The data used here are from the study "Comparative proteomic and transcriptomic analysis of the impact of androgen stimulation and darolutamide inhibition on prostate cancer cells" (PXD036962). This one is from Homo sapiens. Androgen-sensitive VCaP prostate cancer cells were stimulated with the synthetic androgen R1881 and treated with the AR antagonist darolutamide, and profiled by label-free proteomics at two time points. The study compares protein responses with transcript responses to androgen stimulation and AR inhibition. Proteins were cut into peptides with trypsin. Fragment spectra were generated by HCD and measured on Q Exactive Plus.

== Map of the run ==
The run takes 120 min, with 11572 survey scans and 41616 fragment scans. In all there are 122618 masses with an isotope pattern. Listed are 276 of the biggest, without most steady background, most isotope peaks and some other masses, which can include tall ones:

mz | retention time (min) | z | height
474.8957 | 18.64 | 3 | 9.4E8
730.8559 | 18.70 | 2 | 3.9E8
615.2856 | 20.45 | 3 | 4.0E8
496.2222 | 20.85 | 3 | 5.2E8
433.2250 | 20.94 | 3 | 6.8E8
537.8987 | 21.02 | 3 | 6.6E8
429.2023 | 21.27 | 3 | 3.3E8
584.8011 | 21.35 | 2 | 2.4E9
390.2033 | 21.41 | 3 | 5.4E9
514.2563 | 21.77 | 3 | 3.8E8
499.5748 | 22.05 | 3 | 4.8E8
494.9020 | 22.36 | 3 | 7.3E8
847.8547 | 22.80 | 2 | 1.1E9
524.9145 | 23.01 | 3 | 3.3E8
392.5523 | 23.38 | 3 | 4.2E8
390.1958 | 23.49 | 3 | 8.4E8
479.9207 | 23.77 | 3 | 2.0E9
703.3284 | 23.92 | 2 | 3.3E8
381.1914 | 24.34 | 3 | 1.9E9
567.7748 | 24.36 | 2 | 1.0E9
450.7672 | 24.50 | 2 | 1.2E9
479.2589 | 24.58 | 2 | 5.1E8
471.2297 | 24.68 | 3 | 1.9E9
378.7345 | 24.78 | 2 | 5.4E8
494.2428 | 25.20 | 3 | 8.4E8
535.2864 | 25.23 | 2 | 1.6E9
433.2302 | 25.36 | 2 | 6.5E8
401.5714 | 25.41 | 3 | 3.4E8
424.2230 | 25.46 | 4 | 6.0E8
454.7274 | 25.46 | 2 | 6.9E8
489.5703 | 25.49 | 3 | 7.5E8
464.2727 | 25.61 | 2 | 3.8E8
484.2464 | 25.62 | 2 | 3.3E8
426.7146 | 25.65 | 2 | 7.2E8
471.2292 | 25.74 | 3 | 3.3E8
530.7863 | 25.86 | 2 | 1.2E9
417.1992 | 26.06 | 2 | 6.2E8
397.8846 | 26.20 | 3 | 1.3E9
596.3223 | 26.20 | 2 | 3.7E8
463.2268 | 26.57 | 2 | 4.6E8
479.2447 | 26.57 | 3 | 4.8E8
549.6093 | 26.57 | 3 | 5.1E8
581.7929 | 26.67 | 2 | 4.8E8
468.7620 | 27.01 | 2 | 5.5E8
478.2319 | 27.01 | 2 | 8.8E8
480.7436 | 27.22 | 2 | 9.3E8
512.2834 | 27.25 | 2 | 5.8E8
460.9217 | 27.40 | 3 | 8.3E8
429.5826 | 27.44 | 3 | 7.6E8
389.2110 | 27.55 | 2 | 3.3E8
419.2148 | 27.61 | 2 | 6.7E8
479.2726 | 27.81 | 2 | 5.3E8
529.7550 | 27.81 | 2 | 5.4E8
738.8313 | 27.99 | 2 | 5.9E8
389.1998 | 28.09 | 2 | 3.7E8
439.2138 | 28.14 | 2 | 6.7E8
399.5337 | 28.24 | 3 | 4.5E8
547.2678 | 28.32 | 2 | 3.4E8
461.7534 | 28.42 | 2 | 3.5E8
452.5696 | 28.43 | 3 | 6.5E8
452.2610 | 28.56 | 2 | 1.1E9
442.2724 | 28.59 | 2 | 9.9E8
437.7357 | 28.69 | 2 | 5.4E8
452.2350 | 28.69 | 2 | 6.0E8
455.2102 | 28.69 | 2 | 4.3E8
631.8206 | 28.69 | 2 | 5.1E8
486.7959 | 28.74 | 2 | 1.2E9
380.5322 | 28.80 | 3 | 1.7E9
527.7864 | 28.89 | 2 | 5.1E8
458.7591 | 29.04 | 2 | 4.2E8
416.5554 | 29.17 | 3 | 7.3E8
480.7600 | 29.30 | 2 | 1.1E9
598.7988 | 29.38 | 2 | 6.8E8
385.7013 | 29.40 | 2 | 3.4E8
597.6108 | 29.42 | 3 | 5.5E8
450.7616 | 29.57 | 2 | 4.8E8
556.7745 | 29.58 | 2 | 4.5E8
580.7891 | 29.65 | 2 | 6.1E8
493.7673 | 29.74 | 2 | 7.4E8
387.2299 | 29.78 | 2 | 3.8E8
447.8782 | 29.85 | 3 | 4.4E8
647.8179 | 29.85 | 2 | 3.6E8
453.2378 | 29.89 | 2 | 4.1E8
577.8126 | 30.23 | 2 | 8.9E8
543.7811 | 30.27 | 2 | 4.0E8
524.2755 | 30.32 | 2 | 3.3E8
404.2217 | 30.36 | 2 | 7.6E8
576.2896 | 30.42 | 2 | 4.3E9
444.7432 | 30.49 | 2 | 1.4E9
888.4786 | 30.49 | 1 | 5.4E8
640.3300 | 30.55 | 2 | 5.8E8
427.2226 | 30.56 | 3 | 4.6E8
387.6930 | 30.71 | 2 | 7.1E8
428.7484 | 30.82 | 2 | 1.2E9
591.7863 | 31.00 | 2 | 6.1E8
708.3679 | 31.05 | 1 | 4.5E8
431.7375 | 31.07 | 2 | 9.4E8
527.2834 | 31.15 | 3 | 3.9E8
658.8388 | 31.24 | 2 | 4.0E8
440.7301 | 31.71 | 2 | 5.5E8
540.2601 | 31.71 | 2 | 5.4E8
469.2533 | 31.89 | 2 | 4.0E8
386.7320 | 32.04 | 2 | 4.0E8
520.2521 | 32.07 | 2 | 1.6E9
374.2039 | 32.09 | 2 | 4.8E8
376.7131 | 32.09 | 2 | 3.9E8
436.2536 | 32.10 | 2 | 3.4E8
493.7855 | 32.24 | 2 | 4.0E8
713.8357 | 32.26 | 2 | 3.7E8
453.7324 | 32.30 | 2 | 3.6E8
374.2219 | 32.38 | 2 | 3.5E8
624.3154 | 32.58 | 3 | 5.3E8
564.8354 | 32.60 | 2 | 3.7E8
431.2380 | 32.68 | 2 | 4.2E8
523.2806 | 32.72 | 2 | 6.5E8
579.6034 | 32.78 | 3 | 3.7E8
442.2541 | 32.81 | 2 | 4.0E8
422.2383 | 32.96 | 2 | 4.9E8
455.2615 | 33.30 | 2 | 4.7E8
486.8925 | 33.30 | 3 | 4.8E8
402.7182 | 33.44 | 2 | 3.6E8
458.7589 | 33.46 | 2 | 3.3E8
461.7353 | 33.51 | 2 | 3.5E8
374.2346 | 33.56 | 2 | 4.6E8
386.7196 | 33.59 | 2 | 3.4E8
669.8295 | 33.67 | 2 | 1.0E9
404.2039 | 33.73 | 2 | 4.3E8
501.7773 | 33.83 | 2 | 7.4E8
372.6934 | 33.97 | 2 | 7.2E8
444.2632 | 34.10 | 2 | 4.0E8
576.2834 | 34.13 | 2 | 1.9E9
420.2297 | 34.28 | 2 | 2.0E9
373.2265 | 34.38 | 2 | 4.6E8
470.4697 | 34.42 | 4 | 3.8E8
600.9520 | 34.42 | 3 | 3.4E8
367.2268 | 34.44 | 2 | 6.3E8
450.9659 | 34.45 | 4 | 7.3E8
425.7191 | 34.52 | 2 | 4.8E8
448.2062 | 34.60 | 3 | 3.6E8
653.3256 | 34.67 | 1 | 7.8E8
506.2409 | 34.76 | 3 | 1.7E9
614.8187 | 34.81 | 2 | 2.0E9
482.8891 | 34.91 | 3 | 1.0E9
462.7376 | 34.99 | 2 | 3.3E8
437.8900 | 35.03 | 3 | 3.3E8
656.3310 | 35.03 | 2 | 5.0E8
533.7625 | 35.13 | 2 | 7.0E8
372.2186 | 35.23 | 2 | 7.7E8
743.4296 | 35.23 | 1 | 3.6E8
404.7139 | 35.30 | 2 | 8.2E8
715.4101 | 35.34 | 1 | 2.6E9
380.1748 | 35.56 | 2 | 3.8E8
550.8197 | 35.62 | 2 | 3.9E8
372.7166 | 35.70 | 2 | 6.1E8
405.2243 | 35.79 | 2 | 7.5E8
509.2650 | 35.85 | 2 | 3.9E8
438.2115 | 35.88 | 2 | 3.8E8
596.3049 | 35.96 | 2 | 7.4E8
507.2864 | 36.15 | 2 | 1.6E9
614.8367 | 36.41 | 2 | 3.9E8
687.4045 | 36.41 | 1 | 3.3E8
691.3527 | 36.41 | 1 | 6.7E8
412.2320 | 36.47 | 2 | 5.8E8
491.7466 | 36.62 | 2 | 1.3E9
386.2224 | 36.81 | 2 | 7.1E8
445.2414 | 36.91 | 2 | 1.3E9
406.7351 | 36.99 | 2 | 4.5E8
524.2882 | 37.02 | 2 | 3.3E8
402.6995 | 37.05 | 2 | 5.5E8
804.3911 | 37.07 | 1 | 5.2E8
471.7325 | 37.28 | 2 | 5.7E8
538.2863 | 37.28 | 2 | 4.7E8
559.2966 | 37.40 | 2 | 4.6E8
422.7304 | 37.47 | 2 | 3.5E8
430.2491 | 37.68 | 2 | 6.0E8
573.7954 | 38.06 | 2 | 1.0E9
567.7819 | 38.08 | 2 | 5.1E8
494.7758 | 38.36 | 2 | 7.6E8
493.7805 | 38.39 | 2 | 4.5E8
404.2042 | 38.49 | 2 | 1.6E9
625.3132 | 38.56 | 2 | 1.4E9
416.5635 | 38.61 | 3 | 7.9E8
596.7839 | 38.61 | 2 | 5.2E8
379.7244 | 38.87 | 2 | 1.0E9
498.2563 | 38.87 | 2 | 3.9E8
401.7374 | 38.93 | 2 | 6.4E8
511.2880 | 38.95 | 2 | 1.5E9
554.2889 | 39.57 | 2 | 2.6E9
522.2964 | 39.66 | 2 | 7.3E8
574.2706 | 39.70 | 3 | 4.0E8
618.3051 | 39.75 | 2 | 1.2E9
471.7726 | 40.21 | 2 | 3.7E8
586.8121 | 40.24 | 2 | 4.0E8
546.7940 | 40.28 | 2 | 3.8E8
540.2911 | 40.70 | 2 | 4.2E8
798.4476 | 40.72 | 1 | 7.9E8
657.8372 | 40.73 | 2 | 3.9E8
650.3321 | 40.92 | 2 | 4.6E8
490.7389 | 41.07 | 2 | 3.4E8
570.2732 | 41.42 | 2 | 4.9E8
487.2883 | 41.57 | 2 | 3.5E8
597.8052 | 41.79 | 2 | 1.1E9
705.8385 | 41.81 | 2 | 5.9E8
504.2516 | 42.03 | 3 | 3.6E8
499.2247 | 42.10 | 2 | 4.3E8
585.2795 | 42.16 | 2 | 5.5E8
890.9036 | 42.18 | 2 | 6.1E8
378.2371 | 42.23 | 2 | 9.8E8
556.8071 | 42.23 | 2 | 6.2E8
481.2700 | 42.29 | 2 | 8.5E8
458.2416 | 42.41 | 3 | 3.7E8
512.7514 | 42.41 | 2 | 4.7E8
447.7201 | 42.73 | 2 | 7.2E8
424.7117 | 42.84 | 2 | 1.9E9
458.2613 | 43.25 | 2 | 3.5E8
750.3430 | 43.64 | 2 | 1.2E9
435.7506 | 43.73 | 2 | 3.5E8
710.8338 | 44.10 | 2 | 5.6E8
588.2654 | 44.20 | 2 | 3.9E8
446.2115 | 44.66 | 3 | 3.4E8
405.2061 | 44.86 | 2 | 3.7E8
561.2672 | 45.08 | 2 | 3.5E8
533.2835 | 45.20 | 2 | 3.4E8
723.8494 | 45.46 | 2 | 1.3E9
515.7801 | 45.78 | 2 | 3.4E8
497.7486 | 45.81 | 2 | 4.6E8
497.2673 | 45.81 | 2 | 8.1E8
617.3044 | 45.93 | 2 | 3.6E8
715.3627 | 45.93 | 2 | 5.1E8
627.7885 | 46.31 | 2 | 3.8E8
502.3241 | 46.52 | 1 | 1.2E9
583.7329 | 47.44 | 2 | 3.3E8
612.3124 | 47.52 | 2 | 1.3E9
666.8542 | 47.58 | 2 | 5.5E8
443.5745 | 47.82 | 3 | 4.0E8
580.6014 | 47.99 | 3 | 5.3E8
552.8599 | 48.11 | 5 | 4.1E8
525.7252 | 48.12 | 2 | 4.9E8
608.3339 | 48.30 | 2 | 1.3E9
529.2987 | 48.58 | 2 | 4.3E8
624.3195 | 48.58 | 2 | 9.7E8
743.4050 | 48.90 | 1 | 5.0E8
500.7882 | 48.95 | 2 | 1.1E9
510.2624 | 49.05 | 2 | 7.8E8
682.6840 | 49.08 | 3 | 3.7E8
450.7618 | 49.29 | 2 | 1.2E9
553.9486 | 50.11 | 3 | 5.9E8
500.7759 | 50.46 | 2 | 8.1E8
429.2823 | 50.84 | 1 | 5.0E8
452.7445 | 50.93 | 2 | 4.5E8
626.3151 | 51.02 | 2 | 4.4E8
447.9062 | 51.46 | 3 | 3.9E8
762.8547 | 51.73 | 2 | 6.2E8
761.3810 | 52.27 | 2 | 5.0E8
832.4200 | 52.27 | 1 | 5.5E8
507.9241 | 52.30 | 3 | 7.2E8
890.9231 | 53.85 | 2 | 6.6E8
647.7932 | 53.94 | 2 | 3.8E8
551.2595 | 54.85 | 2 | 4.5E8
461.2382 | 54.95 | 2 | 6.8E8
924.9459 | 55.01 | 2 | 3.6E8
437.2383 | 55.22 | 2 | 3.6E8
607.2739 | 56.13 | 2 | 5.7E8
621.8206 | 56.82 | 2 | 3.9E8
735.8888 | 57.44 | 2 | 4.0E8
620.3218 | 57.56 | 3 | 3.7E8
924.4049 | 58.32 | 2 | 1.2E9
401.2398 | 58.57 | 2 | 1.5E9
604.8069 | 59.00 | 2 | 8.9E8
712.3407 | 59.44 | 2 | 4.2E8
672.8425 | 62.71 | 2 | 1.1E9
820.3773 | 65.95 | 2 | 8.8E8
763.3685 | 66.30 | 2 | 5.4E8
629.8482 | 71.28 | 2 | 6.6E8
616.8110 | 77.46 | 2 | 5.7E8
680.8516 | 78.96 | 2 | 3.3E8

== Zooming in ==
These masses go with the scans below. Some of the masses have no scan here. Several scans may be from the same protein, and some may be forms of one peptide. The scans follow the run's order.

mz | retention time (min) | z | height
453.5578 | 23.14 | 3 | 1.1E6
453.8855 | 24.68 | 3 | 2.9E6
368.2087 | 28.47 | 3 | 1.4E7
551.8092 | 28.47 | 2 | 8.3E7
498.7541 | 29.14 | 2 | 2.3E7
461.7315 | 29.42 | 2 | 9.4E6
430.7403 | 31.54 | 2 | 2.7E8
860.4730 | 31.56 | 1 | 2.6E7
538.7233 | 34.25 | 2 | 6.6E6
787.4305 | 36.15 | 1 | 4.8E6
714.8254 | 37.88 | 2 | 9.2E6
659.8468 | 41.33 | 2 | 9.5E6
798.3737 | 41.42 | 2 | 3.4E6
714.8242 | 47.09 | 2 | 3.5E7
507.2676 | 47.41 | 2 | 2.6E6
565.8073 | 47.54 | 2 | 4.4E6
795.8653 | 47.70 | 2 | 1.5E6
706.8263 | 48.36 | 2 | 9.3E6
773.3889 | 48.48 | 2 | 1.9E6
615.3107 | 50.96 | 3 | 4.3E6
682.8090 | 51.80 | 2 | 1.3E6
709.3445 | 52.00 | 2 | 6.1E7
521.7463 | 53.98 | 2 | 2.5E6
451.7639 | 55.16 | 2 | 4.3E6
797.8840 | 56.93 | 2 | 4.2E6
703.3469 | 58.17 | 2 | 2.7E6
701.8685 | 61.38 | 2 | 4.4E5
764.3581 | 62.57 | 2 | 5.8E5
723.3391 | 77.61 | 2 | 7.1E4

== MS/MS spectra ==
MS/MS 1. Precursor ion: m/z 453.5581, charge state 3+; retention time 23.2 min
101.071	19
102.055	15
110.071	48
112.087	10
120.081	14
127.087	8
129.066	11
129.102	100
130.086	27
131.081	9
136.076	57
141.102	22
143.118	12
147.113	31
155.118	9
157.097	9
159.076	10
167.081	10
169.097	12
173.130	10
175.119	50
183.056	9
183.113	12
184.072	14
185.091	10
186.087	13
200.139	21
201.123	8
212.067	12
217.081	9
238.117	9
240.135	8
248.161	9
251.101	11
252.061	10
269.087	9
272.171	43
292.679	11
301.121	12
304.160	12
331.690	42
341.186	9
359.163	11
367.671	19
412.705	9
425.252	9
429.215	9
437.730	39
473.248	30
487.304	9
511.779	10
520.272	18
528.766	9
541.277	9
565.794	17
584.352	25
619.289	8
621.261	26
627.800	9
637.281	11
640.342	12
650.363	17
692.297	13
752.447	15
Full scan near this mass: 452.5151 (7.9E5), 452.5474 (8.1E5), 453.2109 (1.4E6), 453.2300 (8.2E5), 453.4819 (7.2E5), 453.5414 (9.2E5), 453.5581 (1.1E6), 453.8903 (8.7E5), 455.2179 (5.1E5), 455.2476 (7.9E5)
Peptide: NNGQAPDAYRPR
Probability: 99%
Peak labels: imm Y at 136.076, y1 at 175.119, y2 at 272.171, y5++ at 331.690, y7++ at 437.730, y8++ at 473.248, imm Q at 101.071, y10++ at 565.794, b2-NH3 at 212.067, imm R-NH3 at 112.087, y7-NH3++ at 429.215, y9-NH3++ at 528.766, b3-NH3 at 269.087

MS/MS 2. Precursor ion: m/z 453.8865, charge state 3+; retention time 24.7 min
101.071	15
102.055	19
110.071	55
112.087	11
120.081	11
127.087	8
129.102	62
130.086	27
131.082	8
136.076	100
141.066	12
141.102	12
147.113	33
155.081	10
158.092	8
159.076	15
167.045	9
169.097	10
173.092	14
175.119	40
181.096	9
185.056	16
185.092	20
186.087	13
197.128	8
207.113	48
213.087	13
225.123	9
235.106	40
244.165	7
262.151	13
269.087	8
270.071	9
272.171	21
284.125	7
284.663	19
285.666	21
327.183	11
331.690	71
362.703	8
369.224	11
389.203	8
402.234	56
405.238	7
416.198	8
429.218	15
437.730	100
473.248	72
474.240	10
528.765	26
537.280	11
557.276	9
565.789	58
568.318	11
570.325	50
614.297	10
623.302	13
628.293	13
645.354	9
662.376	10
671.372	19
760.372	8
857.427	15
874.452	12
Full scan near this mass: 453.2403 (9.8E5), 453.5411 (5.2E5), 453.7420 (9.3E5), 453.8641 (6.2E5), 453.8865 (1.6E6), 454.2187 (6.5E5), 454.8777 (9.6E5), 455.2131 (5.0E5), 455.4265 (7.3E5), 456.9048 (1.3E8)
Against scan 1, the neutral mass is about 0.99 Da heavier. Recurring here: that scan's y1, y2, y5++, y7++, y8++ and y10++.
Peptide: NN(deam)GQAPDAYRPR
Probability: 90%
Peak labels: imm Y at 136.076, y7++ at 437.730, y8++ at 473.248, y5++ at 331.690, y10++ at 565.789, internal-AY-CO at 207.113, internal-AY at 235.106, y1 at 175.119, y9-NH3++ at 528.765, y2 at 272.171, internal-PD-CO at 185.092, y7-NH3++ at 429.218, y7-NH3 at 857.427, imm Q at 101.071, internal-GQ at 186.087, internal-PD at 213.087, y11++ at 623.302, y7 at 874.452, internal-AP-CO at 141.102, y9++ at 537.280, imm R-NH3 at 112.087, internal-AP at 169.097, y5 at 662.376, y11-H2O++ at 614.297, y10-NH3++ at 557.276, b3-NH3 at 270.071, y1-NH3 at 158.092, y6++ at 389.203, b3-H2O at 269.087, y6-NH3 at 760.372, internal-APD at 284.125

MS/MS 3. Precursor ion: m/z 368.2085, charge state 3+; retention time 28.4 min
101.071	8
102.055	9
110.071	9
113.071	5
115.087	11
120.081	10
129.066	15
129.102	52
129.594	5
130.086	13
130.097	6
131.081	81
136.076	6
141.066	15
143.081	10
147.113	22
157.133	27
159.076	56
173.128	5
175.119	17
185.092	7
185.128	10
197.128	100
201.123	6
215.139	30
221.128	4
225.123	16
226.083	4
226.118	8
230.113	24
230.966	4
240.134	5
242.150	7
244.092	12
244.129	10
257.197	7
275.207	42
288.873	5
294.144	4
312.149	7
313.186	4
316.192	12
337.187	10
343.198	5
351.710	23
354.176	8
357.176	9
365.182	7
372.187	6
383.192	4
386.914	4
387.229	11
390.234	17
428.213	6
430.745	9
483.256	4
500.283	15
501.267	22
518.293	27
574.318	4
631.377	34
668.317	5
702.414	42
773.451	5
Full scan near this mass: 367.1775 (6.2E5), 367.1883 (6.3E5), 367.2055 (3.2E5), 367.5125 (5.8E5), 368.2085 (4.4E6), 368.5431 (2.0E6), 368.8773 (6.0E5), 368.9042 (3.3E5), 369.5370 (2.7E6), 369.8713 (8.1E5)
Peptide: ELSAALQDKK
Probability: 99%
Peak labels: y1-H2O at 129.102, y2 at 275.207, y6 at 702.414, y5 at 631.377, a2 at 215.139, y4 at 518.293, internal-SAA at 230.113, y6++ at 351.710, y4-NH3 at 501.267, y1 at 147.113, y3 at 390.234, b2-H2O at 225.123, y4-H2O at 500.283, y1-NH3 at 130.086, y5++ at 316.192, y7++ at 387.229, y8++ at 430.745, a1 at 102.055, internal-LQD at 357.176, imm Q at 101.071, y2-H2O at 257.197, internal-ALQD at 428.213, internal-QDK at 372.187, y6-NH3++ at 343.198, y2-NH3++ at 129.594, y7 at 773.451, internal-ALQ at 313.186, b4-H2O at 383.192

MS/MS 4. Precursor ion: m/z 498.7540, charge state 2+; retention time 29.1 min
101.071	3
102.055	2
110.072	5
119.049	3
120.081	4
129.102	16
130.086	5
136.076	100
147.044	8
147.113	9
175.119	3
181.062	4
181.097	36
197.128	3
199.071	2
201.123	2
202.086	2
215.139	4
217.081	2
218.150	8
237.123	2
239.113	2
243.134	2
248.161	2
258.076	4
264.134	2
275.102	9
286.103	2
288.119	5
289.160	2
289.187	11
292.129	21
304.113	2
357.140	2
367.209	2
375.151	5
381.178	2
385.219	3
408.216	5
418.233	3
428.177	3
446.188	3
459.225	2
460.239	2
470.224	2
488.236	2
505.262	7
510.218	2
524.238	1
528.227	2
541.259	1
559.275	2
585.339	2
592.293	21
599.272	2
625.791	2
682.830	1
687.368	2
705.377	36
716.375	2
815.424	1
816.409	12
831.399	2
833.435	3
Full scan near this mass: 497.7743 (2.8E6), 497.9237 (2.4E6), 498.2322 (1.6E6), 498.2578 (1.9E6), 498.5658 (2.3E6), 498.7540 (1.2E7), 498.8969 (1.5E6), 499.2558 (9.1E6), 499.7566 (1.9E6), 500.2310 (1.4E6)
Peptide: YQLSSEAAK
Probability: 99%
Peak labels: imm Y at 136.076, y7 at 705.377, b2 at 292.129, y6 at 592.293, y1-H2O at 129.102, y8-NH3 at 816.409, y3 at 289.187, y1 at 147.113, b2-NH3 at 275.102, y2 at 218.150, y5 at 505.262, internal-SSEA at 375.151, y8-H2O++ at 408.216, y1-NH3 at 130.086, internal-SEA at 288.119, y8 at 833.435, y4 at 418.233, imm Q at 101.071, internal-SE-H2O at 199.071, y2-NH3 at 201.123, imm E at 102.055, y7-H2O at 687.368, internal-SSE at 304.113, y5-NH3 at 488.236, internal-SSE-H2O at 286.103, internal-SE at 217.081, a2 at 264.134, y8-H2O at 815.424

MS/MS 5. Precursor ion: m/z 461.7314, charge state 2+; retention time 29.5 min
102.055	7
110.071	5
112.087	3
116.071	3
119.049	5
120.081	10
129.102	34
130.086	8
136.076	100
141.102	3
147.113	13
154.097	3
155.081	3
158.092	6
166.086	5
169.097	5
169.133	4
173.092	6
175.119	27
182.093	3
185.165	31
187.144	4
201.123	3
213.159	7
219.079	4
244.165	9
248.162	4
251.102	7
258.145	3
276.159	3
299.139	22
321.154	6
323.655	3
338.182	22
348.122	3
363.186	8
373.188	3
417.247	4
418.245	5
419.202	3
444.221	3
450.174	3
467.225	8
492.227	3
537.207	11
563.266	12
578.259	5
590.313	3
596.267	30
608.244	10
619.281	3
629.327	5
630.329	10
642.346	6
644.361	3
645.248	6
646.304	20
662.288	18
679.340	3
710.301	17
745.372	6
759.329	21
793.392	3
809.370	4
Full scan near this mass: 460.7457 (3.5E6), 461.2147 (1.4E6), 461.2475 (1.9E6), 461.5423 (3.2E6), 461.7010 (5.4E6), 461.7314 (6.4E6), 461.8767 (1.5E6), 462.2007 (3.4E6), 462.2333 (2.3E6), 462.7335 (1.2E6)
Peptide: LVM(ox)AESEK
Probability: 99%
Peak labels: y1-H2O at 129.102, a2 at 185.165, y6-CH4SO at 646.304, y6 at 710.301, y1 at 147.113, y5 at 563.266, y1-NH3 at 130.086, y3 at 363.186, imm E at 102.055, b2 at 213.159, y7-CH4SO at 745.372, y7 at 809.370, y4 at 492.227, y2 at 276.159, y2-H2O at 258.145

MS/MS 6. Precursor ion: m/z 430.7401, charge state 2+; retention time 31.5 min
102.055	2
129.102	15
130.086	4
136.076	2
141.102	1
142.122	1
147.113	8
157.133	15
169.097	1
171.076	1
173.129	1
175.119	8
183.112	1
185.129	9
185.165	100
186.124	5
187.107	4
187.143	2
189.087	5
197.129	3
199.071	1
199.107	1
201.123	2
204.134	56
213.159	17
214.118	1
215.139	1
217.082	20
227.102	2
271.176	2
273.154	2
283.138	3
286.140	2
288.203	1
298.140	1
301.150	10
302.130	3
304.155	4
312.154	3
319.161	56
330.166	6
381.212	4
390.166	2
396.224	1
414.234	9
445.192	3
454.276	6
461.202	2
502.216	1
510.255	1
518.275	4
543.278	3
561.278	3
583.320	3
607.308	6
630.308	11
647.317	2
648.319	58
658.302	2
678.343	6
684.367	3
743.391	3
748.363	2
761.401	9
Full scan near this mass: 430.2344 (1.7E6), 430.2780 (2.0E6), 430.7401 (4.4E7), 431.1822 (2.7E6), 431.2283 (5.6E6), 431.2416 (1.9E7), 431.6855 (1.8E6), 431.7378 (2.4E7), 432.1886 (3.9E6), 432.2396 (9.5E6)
Peptide: VISELN(deam)GK
Probability: 99%
Peak labels: a2 at 185.165, y6 at 648.319, y2 at 204.134, y3 at 319.161, internal-SE at 217.082, b2 at 213.159, y1-H2O at 129.102, y6-H2O at 630.308, y3-H2O at 301.150, y7 at 761.401, y4-H2O at 414.234, y1 at 147.113, internal-ISE at 330.166, y2-H2O at 186.124, internal-SE-CO at 189.087, y1-NH3 at 130.086, y2-NH3 at 187.107, internal-ISE-H2O at 312.154, internal-SELN(deam) at 445.192, y5-H2O at 543.278, y3-NH3 at 302.130, y7-H2O at 743.391, internal-IS at 201.123, internal-LN(deam)G at 286.140, imm E at 102.055, internal-IS-CO at 173.129, internal-SE-H2O at 199.071, internal-IS-H2O at 183.112

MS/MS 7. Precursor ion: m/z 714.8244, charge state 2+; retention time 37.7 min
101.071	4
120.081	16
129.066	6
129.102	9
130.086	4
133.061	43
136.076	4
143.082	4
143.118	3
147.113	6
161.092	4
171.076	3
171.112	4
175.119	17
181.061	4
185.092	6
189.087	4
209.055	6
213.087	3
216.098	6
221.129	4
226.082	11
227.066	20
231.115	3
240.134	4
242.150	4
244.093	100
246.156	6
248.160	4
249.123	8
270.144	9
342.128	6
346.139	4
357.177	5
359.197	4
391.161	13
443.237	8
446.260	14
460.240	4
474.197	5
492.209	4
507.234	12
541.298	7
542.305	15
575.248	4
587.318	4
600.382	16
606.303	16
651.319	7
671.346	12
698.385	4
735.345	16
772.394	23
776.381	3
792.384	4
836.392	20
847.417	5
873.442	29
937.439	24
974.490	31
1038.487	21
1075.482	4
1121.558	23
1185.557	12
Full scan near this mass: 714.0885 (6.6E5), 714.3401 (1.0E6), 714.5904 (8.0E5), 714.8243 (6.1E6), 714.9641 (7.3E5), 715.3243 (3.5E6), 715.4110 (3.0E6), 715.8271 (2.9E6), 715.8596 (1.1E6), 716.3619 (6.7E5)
Peptide: DQFTTTEVNM(ox)AR
Probability: 99%
Peak labels: b2 at 244.093, y9-CH4SO at 974.490, y8-CH4SO at 873.442, y8 at 937.439, y7-CH4SO at 772.394, y10-CH4SO at 1121.558, y9 at 1038.487, y7 at 836.392, b2-NH3 at 227.066, y1 at 175.119, y5 at 606.303, imm F at 120.081, y6 at 735.345, y5-CH4SO at 542.305, b3 at 391.161, y6-CH4SO at 671.346, y4 at 507.234, y10 at 1185.557, b2-H2O at 226.082, internal-FT at 249.123, y4-CH4SO at 443.237, a2 at 216.098, y2 at 246.156, b4-H2O at 474.197, internal-FT-CO at 221.129, b4 at 492.209, imm Q at 101.071, b5-H2O at 575.248

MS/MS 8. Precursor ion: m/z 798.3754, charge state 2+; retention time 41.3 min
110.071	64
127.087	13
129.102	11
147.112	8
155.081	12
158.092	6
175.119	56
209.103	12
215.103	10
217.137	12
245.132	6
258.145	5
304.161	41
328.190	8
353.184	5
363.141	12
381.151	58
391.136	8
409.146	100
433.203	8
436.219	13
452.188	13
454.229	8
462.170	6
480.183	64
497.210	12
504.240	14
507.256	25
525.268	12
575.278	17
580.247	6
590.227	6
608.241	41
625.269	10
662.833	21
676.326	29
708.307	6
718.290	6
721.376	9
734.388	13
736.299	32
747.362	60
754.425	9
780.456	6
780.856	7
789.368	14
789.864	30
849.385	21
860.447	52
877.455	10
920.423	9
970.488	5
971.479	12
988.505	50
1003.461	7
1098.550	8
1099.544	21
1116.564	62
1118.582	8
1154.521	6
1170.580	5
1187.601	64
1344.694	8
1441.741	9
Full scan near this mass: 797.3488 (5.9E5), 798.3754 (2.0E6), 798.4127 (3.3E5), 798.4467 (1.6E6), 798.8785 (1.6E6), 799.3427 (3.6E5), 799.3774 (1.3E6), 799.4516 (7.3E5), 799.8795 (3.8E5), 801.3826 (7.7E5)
Peptide: (fo)-QDHAQQLATAAEER
Probability: 90%
Peak labels: b3 at 409.146, b4 at 480.183, imm H at 110.071, y11 at 1187.601, y10 at 1116.564, y7 at 747.362, a3 at 381.151, y1 at 175.119, y8 at 860.447, y9 at 988.505, y2 at 304.161, b5 at 608.241, b6 at 736.299, prec-NH3++ at 789.864, y6 at 676.326, y12++ at 662.833, b7 at 849.385, y10-NH3 at 1099.544, y5 at 575.278, prec-H2O++ at 789.368, y4 at 504.240, a4 at 452.188, internal-HA at 209.103, y9-NH3 at 971.479, b8 at 920.423, b3-H2O at 391.136, y3 at 433.203, y10-H2O at 1098.550, b9-H2O at 1003.461, a5 at 580.247, y1-NH3 at 158.092, b4-H2O at 462.170, a6 at 708.307, b6-H2O at 718.290, b5-H2O at 590.227, y9-H2O at 970.488, y11-NH3 at 1170.580

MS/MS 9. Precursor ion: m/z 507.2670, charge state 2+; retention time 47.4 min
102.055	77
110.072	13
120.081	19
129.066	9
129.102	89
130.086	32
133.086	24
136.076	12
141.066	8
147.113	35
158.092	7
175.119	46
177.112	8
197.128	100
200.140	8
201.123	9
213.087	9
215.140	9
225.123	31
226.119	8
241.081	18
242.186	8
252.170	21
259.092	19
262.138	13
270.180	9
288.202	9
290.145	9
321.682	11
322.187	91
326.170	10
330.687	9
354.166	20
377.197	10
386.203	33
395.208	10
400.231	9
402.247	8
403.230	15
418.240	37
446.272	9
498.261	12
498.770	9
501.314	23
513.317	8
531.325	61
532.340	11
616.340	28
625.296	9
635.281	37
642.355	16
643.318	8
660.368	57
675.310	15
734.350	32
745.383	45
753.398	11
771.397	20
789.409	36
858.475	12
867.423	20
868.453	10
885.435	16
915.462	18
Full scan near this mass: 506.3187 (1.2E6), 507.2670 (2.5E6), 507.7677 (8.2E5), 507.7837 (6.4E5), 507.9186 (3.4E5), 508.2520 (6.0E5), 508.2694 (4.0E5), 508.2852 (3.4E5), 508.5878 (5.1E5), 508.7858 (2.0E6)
Peptide: unknown

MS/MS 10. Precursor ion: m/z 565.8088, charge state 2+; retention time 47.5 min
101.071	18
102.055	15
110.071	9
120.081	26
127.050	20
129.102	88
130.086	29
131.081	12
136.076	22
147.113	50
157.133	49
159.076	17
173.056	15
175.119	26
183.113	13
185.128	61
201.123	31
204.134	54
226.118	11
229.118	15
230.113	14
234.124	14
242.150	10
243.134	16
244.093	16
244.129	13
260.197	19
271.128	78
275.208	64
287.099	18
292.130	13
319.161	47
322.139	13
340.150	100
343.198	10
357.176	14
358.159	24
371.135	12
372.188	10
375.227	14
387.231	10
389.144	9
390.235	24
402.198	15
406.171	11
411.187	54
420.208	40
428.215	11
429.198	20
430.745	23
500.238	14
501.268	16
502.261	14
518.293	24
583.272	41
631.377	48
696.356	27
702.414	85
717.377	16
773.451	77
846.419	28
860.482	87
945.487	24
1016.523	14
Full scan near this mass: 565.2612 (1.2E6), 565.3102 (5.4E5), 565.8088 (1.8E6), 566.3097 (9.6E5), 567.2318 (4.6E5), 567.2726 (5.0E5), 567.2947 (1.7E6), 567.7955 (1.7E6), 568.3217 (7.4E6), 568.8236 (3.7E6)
Compared with scan 3, the neutral mass is about 28.00 Da heavier. Shared peaks include scan 3's y2, y3, y4, y5, y6, y7, y7++ and y8++.
Peptide: (fo)-ELSAALQDKK
Probability: 90%
Peak labels: b3-H2O at 340.150, y1-H2O at 129.102, y8 at 860.482, y6 at 702.414, b2 at 271.128, y7 at 773.451, y2 at 275.208, internal-AL at 185.128, b4-H2O at 411.187, y1 at 147.113, internal-AL-CO at 157.133, y5 at 631.377, internal-LS at 201.123, y1-NH3 at 130.086, b3 at 358.159, y3 at 390.235, y4 at 518.293, y8++ at 430.745, b4 at 429.198, imm Q at 101.071, internal-SA at 159.076, a2 at 243.134, internal-QD at 244.093, y4-NH3 at 501.268, imm E at 102.055, internal-SAA at 230.113, b5 at 500.238, internal-LQD at 357.176, internal-LS-H2O at 183.113, internal-DK at 244.129, internal-SA-CO at 131.081, internal-ALQD at 428.215, internal-QDK at 372.188, y6-NH3++ at 343.198, y7++ at 387.231, internal-LQ at 242.150

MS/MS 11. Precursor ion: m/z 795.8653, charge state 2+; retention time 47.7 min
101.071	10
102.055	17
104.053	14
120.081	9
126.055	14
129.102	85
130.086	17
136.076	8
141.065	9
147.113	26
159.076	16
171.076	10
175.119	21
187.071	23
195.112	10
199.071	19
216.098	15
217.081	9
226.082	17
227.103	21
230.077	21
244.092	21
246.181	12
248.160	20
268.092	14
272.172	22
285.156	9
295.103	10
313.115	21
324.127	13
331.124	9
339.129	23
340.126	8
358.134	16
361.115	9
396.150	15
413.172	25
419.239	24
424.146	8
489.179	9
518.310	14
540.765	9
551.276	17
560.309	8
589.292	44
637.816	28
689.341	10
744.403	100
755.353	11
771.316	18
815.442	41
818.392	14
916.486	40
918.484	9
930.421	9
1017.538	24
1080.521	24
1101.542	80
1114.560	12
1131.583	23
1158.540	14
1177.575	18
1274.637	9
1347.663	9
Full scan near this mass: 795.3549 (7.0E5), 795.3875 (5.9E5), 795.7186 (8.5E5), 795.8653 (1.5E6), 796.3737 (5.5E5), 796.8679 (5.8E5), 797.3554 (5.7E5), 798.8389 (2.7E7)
Peptide: ENSENTTAPEVFPR
Probability: 90%
Peak labels: y6 at 744.403, y7 at 815.442, y8 at 916.486, y3 at 419.239, y9 at 1017.538, y10 at 1131.583, y2 at 272.172, b3-H2O at 313.115, b2 at 244.092, y1 at 175.119, b2-H2O at 226.082, a1 at 102.055, a2 at 216.098, y4 at 518.310, y10-NH3 at 1114.560, imm F at 120.081, b3 at 331.124, y12 at 1347.663

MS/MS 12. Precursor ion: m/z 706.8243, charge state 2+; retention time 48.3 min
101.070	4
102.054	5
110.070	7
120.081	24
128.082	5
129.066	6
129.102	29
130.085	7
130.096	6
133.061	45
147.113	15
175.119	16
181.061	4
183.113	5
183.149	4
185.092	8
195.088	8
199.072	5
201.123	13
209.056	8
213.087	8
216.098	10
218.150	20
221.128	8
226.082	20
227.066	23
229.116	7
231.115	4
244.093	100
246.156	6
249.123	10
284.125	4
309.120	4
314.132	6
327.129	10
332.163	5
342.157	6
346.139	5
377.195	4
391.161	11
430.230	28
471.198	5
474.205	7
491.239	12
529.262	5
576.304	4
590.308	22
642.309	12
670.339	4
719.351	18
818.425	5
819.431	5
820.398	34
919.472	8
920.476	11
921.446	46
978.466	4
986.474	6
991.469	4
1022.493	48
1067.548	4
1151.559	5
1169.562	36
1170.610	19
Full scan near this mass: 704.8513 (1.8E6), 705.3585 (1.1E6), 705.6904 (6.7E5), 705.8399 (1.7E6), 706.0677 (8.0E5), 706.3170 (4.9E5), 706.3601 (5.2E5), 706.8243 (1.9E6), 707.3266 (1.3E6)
Relative to scan 7, the neutral mass is about 16.00 Da lighter. Recurring here: that scan's b2, b3, y1 and y2. Shifted by that mass: scan 7's y4 to 491.239, y5 to 590.308, y6 to 719.351, y7 to 820.398, y8 to 921.446.
Peptide: DQFTTTEVNMAR
Probability: 90%
Peak labels: b2 at 244.093, y9 at 1022.493, y8 at 921.446, y10 at 1169.562, y7 at 820.398, imm F at 120.081, b2-NH3 at 227.066, y5 at 590.308, b2-H2O at 226.082, y6 at 719.351, y1 at 175.119, internal-EV-CO at 201.123, y4 at 491.239, b3 at 391.161, a2 at 216.098, internal-FT at 249.123, internal-FT-CO at 221.128, internal-EV at 229.116, internal-EVNM at 474.205, y2 at 246.156, y10-H2O at 1151.559, imm E at 102.054, y3 at 377.195, internal-FT-H2O at 231.115, imm Q at 101.070

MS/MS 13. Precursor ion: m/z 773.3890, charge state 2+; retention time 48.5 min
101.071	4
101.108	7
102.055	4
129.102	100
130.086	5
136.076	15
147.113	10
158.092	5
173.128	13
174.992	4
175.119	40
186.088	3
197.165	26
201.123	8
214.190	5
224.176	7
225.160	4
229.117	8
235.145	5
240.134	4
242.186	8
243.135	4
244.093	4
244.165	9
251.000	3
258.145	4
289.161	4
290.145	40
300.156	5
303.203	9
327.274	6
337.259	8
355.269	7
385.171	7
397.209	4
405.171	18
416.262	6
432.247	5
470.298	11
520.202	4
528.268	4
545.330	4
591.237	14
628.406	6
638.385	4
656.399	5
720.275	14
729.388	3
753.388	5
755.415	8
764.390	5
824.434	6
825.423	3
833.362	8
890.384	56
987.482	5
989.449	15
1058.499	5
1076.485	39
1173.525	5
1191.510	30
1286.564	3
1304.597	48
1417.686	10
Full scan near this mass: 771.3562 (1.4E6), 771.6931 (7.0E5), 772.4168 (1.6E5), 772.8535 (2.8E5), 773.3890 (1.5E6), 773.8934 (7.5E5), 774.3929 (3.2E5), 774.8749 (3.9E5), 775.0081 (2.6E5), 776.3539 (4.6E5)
Peptide: KILDSVGIEADDDR
Probability: 99%
Peak labels: y8 at 890.384, y12 at 1304.597, y2 at 290.145, y1 at 175.119, y10 at 1076.485, y11 at 1191.510, y3 at 405.171, y9 at 989.449, y5 at 591.237, y6 at 720.275, b4 at 470.298, y13 at 1417.686, b2 at 242.186, internal-LD at 229.117, internal-LD-CO at 201.123, y7 at 833.362, b3-H2O at 337.259, b2-H2O at 224.176, b3 at 355.269, a1 at 101.108, a6 at 628.406, a3 at 327.274, b6 at 656.399, prec-H2O++ at 764.390, y1-NH3 at 158.092, a2 at 214.190, internal-GIE at 300.156, b2-NH3 at 225.160, y4 at 520.202, internal-IE at 243.135, imm E at 102.055, b6-H2O at 638.385

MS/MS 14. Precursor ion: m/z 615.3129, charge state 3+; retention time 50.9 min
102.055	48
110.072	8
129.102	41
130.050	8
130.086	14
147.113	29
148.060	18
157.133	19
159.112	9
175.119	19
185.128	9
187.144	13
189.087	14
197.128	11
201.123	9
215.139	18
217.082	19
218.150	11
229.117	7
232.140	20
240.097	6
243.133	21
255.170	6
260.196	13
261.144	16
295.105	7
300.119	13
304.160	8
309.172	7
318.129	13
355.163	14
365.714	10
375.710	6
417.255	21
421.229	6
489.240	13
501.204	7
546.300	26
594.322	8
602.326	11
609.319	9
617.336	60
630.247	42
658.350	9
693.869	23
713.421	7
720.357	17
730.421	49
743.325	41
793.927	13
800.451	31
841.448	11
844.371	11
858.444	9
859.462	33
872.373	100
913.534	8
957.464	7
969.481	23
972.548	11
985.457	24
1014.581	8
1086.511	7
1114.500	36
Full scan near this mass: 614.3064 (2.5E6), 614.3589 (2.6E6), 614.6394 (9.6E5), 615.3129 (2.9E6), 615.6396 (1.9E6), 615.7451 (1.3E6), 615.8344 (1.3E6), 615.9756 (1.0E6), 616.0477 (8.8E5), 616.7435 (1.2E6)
Peptide: (fo)-SNRDELELELAENRK
Probability: 75%
Could also be: something unlisted (25%)
Peak labels: b7 at 872.373, y5 at 617.336, y6 at 730.421, imm E at 102.055, b5 at 630.247, y1-H2O at 129.102, b6 at 743.325, b9 at 1114.500, y7 at 859.462, y1 at 147.113, y4 at 546.300, b8 at 985.457, y3 at 417.255, internal-EL at 243.133, internal-LA-CO at 157.133, internal-EL-CO at 215.139, y1-NH3 at 130.086, y8 at 972.548, y7-H2O at 841.448, y6++ at 365.714, internal-LA at 185.128, y5++ at 309.172, a8 at 957.464, b4 at 501.204, a9 at 1086.511, y7-H2O++ at 421.229

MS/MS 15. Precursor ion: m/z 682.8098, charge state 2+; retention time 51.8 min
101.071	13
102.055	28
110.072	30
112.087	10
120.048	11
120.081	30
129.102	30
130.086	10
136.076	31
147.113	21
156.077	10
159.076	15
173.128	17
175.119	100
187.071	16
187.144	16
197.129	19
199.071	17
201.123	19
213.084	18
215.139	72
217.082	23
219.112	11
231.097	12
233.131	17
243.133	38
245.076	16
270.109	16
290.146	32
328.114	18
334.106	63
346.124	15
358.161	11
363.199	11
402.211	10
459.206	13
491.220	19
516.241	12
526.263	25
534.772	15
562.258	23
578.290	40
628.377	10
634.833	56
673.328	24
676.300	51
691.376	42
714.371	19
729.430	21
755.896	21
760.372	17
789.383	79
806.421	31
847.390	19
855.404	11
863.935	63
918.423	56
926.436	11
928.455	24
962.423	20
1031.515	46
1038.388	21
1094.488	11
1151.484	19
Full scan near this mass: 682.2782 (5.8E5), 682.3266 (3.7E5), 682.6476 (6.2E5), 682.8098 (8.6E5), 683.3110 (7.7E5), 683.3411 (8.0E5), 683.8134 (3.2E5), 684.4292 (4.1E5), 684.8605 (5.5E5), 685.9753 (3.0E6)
Peptide: DAM(ox)LELNASNDR
Probability: 99%
Peak labels: y1 at 175.119, y7 at 789.383, b3 at 334.106, y8 at 918.423, y6 at 676.300, y9 at 1031.515, y2 at 290.146, imm E at 102.055, y5 at 562.258, y4 at 491.220, b2 at 187.071, b3-CH4SO at 270.109, a2 at 159.076, imm R-NH3 at 112.087

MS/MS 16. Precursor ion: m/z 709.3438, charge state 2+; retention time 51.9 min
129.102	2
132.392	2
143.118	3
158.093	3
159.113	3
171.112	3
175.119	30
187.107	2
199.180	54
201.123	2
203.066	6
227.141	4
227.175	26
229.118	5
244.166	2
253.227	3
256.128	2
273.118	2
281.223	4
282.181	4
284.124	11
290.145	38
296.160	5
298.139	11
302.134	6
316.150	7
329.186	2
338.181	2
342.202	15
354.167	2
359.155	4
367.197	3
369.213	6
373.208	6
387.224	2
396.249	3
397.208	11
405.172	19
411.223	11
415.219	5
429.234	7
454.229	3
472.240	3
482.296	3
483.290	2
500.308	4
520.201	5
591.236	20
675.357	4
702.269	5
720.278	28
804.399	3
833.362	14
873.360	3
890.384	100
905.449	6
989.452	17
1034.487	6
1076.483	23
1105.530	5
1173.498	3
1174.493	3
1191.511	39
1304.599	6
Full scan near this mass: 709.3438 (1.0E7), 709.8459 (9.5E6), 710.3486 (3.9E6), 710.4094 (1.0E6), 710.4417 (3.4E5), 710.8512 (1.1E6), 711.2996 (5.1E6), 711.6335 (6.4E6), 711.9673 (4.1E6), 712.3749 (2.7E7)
Relative to scan 13, the neutral mass is about 128.09 Da lighter. Shared peaks include scan 13's y5, y6, y7, y8, y9, y10, y11 and y12. Shifted by that mass: scan 13's b3 to 227.175 (b2 here), b4 to 342.202 (b3 here).
Peptide: ILDSVGIEADDDR
Probability: 99%
Peak labels: y8 at 890.384, a2 at 199.180, y11 at 1191.511, y2 at 290.145, y1 at 175.119, y6 at 720.278, b2 at 227.175, y10 at 1076.483, y5 at 591.236, y3 at 405.172, y9 at 989.452, b3 at 342.202, y7 at 833.362, internal-DSV-H2O at 284.124, b4-H2O at 411.223, internal-LDS-H2O at 298.139, internal-LDS at 316.150, b4 at 429.234, internal-DSV at 302.134, internal-DS at 203.066, y12 at 1304.599, internal-LD at 229.118, y4 at 520.201, internal-LDSV at 415.219, y6-H2O at 702.269, internal-DSVG at 359.155, internal-SV-CO at 159.113, y11-NH3 at 1174.493, y8-NH3 at 873.360, y11-H2O at 1173.498, y1-NH3 at 158.093, internal-GI at 171.112, internal-GI-CO at 143.118, y2-NH3 at 273.118, internal-LD-CO at 201.123, internal-SV at 187.107

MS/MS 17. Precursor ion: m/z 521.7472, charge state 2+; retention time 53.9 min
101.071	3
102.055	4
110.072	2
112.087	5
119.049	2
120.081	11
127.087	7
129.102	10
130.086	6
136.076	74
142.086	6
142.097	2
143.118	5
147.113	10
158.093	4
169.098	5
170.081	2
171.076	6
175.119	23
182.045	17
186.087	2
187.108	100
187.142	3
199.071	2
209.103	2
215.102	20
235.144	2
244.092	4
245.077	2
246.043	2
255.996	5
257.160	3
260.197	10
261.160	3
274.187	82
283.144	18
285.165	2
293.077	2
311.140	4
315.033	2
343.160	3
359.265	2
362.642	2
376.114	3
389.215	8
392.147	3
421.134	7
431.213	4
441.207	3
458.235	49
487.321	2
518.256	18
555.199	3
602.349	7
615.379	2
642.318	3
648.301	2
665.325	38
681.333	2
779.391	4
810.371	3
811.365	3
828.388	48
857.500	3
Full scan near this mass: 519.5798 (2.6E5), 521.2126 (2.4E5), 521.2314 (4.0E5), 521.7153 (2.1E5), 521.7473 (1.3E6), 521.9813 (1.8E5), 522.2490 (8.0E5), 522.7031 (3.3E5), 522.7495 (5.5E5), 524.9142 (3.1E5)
Peptide: DVYFEDVR
Probability: 99%
Peak labels: a2 at 187.108, y2 at 274.187, imm Y at 136.076, y6 at 828.388, y5 at 665.325, y1 at 175.119, b2 at 215.102, y4 at 518.256, internal-YF-CO at 283.144, imm F at 120.081, y3 at 389.215, imm R-NH3 at 112.087, internal-YF at 311.140, imm E at 102.055, y1-NH3 at 158.093, y2-NH3 at 257.160, internal-FED at 392.147, y6-NH3 at 811.365, y6-H2O at 810.371, internal-ED at 245.077, y5-NH3 at 648.301

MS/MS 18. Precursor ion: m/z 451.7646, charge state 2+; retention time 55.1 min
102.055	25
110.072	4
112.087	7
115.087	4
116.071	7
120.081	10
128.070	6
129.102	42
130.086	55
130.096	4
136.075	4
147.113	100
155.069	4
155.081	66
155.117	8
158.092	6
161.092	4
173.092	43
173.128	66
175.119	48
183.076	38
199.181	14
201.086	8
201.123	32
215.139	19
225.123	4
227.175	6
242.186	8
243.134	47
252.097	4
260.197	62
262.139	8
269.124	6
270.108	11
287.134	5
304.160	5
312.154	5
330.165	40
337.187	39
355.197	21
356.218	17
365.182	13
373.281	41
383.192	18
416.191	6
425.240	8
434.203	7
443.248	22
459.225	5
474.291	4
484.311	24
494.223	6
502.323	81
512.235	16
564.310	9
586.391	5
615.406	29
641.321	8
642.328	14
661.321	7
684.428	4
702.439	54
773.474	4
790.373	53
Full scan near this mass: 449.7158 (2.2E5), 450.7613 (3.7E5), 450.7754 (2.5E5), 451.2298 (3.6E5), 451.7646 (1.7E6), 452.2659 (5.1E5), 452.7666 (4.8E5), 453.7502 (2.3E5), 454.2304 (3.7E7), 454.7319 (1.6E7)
Peptide: EASLELIK
Probability: 99%
Peak labels: y1 at 147.113, y4 at 502.323, internal-SL-CO at 173.128, y2 at 260.197, y1-NH3 at 130.086, y6 at 702.439, internal-LE at 243.134, a2 at 173.092, y1-H2O at 129.102, y3 at 373.281, internal-SLE at 330.165, b2-H2O at 183.076, internal-SL at 201.123, y5 at 615.406, a1 at 102.055, y4-H2O at 484.311, prec-NH3++ at 443.248, internal-LE-CO at 215.139, b4-H2O at 383.192, internal-LEL at 356.218, b5-H2O at 512.235, internal-LI-CO at 199.181, b3-H2O at 270.108, y2-H2O at 242.186, b2 at 201.086, internal-LI at 227.175, internal-SLE-H2O at 312.154, y7 at 773.474, y6-H2O at 684.428, internal-LE-H2O at 225.123

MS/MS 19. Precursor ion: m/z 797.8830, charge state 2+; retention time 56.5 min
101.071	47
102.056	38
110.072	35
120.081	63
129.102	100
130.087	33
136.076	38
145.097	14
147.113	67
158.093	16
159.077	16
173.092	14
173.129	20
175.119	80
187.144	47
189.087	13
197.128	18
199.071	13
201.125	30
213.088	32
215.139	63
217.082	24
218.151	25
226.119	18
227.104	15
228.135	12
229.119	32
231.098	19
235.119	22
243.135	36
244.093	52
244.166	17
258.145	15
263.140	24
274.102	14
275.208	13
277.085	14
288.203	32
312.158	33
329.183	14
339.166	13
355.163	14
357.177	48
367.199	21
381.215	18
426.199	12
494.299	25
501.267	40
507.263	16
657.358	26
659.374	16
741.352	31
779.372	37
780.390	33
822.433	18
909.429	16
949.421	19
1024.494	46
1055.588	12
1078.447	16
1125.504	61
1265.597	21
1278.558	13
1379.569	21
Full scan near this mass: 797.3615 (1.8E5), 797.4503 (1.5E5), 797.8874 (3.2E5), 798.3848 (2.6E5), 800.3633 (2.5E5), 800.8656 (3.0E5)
Peptide: IN(deam)QLSEENGDLSFK
Probability: 95%
Peak labels: y1-H2O at 129.102, y1 at 147.113, imm F at 120.081, y10 at 1125.504, b3 at 357.177, imm Q at 101.071, imm E at 102.056, y7 at 780.390, y1-NH3 at 130.087, b2 at 229.119, y13++ at 741.352, a2 at 201.125, y4 at 494.299, y3 at 381.215, y8 at 909.429, a3 at 329.183, b3-H2O at 339.166

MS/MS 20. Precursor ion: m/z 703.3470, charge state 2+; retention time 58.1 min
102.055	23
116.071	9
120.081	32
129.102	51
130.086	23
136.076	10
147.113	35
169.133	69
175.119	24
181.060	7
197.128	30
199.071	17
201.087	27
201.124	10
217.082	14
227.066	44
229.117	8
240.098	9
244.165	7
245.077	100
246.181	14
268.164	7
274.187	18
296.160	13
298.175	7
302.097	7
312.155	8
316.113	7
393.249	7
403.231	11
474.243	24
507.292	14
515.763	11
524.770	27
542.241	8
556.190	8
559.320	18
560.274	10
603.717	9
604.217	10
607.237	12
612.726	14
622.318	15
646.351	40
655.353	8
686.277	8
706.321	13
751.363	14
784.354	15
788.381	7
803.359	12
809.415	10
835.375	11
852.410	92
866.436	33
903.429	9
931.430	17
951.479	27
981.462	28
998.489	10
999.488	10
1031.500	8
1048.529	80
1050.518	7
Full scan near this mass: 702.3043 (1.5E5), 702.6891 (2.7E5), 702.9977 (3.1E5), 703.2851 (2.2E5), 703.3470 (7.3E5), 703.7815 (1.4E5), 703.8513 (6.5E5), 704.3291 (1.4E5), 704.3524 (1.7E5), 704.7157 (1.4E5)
Peptide: EDLPVTEDNFVK
Probability: 99%
Peak labels: b2 at 245.077, y7 at 852.410, y9 at 1048.529, internal-PV-CO at 169.133, y1-H2O at 129.102, b2-H2O at 227.066, y1 at 147.113, imm F at 120.081, internal-PV at 197.128, y9++ at 524.770, y8 at 951.479, y1-NH3 at 130.086, a1 at 102.055, y5 at 622.318, y4 at 507.292, a2 at 217.082, y6 at 751.363, y2 at 246.181, y7-NH3 at 835.375, y9-H2O++ at 515.763, internal-VT at 201.124, y9-NH3 at 1031.500, internal-PVTED at 542.241, internal-DL at 229.117, internal-PVT at 298.175, y3 at 393.249

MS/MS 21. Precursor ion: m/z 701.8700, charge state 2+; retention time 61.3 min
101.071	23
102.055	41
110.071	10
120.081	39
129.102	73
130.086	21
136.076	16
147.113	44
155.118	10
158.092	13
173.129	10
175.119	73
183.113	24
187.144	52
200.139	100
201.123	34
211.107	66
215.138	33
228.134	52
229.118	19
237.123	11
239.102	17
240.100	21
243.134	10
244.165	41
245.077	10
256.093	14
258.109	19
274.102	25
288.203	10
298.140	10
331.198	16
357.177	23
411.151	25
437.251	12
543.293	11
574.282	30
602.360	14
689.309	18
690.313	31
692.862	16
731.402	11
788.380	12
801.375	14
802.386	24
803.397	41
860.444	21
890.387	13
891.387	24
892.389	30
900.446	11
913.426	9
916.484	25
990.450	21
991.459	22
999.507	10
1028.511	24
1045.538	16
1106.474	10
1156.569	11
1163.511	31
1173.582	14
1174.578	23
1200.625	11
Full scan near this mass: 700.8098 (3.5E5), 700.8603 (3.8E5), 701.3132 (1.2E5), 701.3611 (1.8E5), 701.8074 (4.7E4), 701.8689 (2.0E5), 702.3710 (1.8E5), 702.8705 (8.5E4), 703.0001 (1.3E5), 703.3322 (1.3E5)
Peptide: (fo)-SSALREEVQSLR
Probability: 80%
Could also be: something unlisted (20%)
Peak labels: y1 at 175.119, imm E at 102.055, b3 at 274.102, b9 at 1028.511, imm Q at 101.071, y7 at 860.444, prec-H2O++ at 692.862, b3-H2O at 256.093, b7 at 801.375, y5 at 602.360, y1-NH3 at 158.092, y6 at 731.402, b8 at 900.446, b5 at 543.293, y8-NH3 at 999.507, y2 at 288.203

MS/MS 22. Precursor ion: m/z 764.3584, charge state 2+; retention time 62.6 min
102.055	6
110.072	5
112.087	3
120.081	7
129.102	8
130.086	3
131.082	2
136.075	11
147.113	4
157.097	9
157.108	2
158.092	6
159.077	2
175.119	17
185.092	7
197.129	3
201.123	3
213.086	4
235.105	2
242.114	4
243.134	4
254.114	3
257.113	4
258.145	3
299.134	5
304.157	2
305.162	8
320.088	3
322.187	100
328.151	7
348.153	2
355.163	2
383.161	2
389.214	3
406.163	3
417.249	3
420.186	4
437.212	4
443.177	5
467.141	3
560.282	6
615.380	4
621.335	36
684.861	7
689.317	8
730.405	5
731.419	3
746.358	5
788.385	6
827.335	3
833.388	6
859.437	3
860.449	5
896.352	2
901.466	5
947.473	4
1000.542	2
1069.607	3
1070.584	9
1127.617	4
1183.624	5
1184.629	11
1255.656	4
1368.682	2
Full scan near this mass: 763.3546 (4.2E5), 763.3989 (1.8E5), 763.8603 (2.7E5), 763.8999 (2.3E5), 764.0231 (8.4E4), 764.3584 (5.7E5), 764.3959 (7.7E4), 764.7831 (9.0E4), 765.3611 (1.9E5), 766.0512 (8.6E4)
Peptide: unknown

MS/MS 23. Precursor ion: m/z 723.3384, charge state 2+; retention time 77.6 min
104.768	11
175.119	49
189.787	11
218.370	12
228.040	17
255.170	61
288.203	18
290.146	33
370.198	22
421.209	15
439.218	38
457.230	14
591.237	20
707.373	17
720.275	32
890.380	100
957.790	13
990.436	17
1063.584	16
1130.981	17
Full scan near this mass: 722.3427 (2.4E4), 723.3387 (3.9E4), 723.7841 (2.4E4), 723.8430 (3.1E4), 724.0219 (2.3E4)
Relative to scan 16, this peptide measures about 27.99 Da heavier. Recurring here: scan 16's y1, y2, y5, y6 and y8. Shifted by that mass: scan 16's b2 to 255.170, b3 to 370.198, b4 to 457.230.
Peptide: (fo)-ILDSVGIEADDDR
Probability: 90%
Peak labels: y8 at 890.380, b2 at 255.170, y1 at 175.119, b4-H2O at 439.218, y2 at 290.146, y6 at 720.275, b3 at 370.198, y5 at 591.237, b4 at 457.230

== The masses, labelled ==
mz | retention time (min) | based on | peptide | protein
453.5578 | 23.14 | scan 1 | NNGQAPDAYRPR | LNX1
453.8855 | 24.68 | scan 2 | NN(deam)GQAPDAYRPR | LNX1
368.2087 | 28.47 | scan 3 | ELSAALQDKK | NUMA1
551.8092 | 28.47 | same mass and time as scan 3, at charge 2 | ELSAALQDKK | NUMA1
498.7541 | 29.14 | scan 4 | YQLSSEAAK | VPS45
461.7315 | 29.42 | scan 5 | LVM(ox)AESEK | NUMA1
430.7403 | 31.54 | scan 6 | VISELN(deam)GK | RPLP2
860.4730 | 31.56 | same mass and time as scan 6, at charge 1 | VISELN(deam)GK | RPLP2
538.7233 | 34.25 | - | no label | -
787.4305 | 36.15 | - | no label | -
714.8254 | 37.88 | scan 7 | DQFTTTEVNM(ox)AR | VBP1
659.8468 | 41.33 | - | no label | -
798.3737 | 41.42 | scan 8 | (fo)-QDHAQQLATAAEER | NUMA1
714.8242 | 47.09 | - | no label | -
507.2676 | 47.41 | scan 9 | no label | -
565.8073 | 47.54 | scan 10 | (fo)-ELSAALQDKK | NUMA1
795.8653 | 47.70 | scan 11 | ENSENTTAPEVFPR | LNX1
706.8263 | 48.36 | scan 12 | DQFTTTEVNMAR | VBP1
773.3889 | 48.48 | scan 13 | KILDSVGIEADDDR | RPLP2
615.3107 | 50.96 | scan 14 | (fo)-SNRDELELELAENRK (uncertain) | NUMA1, if the peptide is right
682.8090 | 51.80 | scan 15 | DAM(ox)LELNASNDR | RFC2
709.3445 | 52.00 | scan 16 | ILDSVGIEADDDR | RPLP2
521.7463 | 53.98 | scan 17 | DVYFEDVR | EEF2K
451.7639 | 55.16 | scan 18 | EASLELIK | TBC1D12 (or a close relative)
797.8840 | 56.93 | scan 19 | IN(deam)QLSEENGDLSFK | NUMA1
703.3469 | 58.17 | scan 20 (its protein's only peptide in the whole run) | EDLPVTEDNFVK | CRYZL1 (rests on one peptide)
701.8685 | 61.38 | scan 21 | (fo)-SSALREEVQSLR (uncertain) | NUMA1, if the peptide is right
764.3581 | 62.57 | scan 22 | no label | -
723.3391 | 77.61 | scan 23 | (fo)-ILDSVGIEADDDR | RPLP2

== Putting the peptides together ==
- Scans 1, 2 and 11: 2 peptides of E3 ubiquitin-protein ligase LNX (LNX1, Q8TBB1). These scans cover residues 249-262 and 365-376 of its 728 residues.
- Scans 3, 5, 8, 10 and 19: 4 peptides of Nuclear mitotic apparatus protein 1 (NUMA1, Q14980). These scans cover residues 313-326, 365-374, 579-592 and 1254-1261 of its 2115 residues. Scans 14 and 21 may belong here too.
- Scans 6, 13, 16 and 23: 3 peptides of Large ribosomal subunit protein P2 (RPLP2, P05387). These scans cover residues 25-38 and 42-49 of its 115 residues.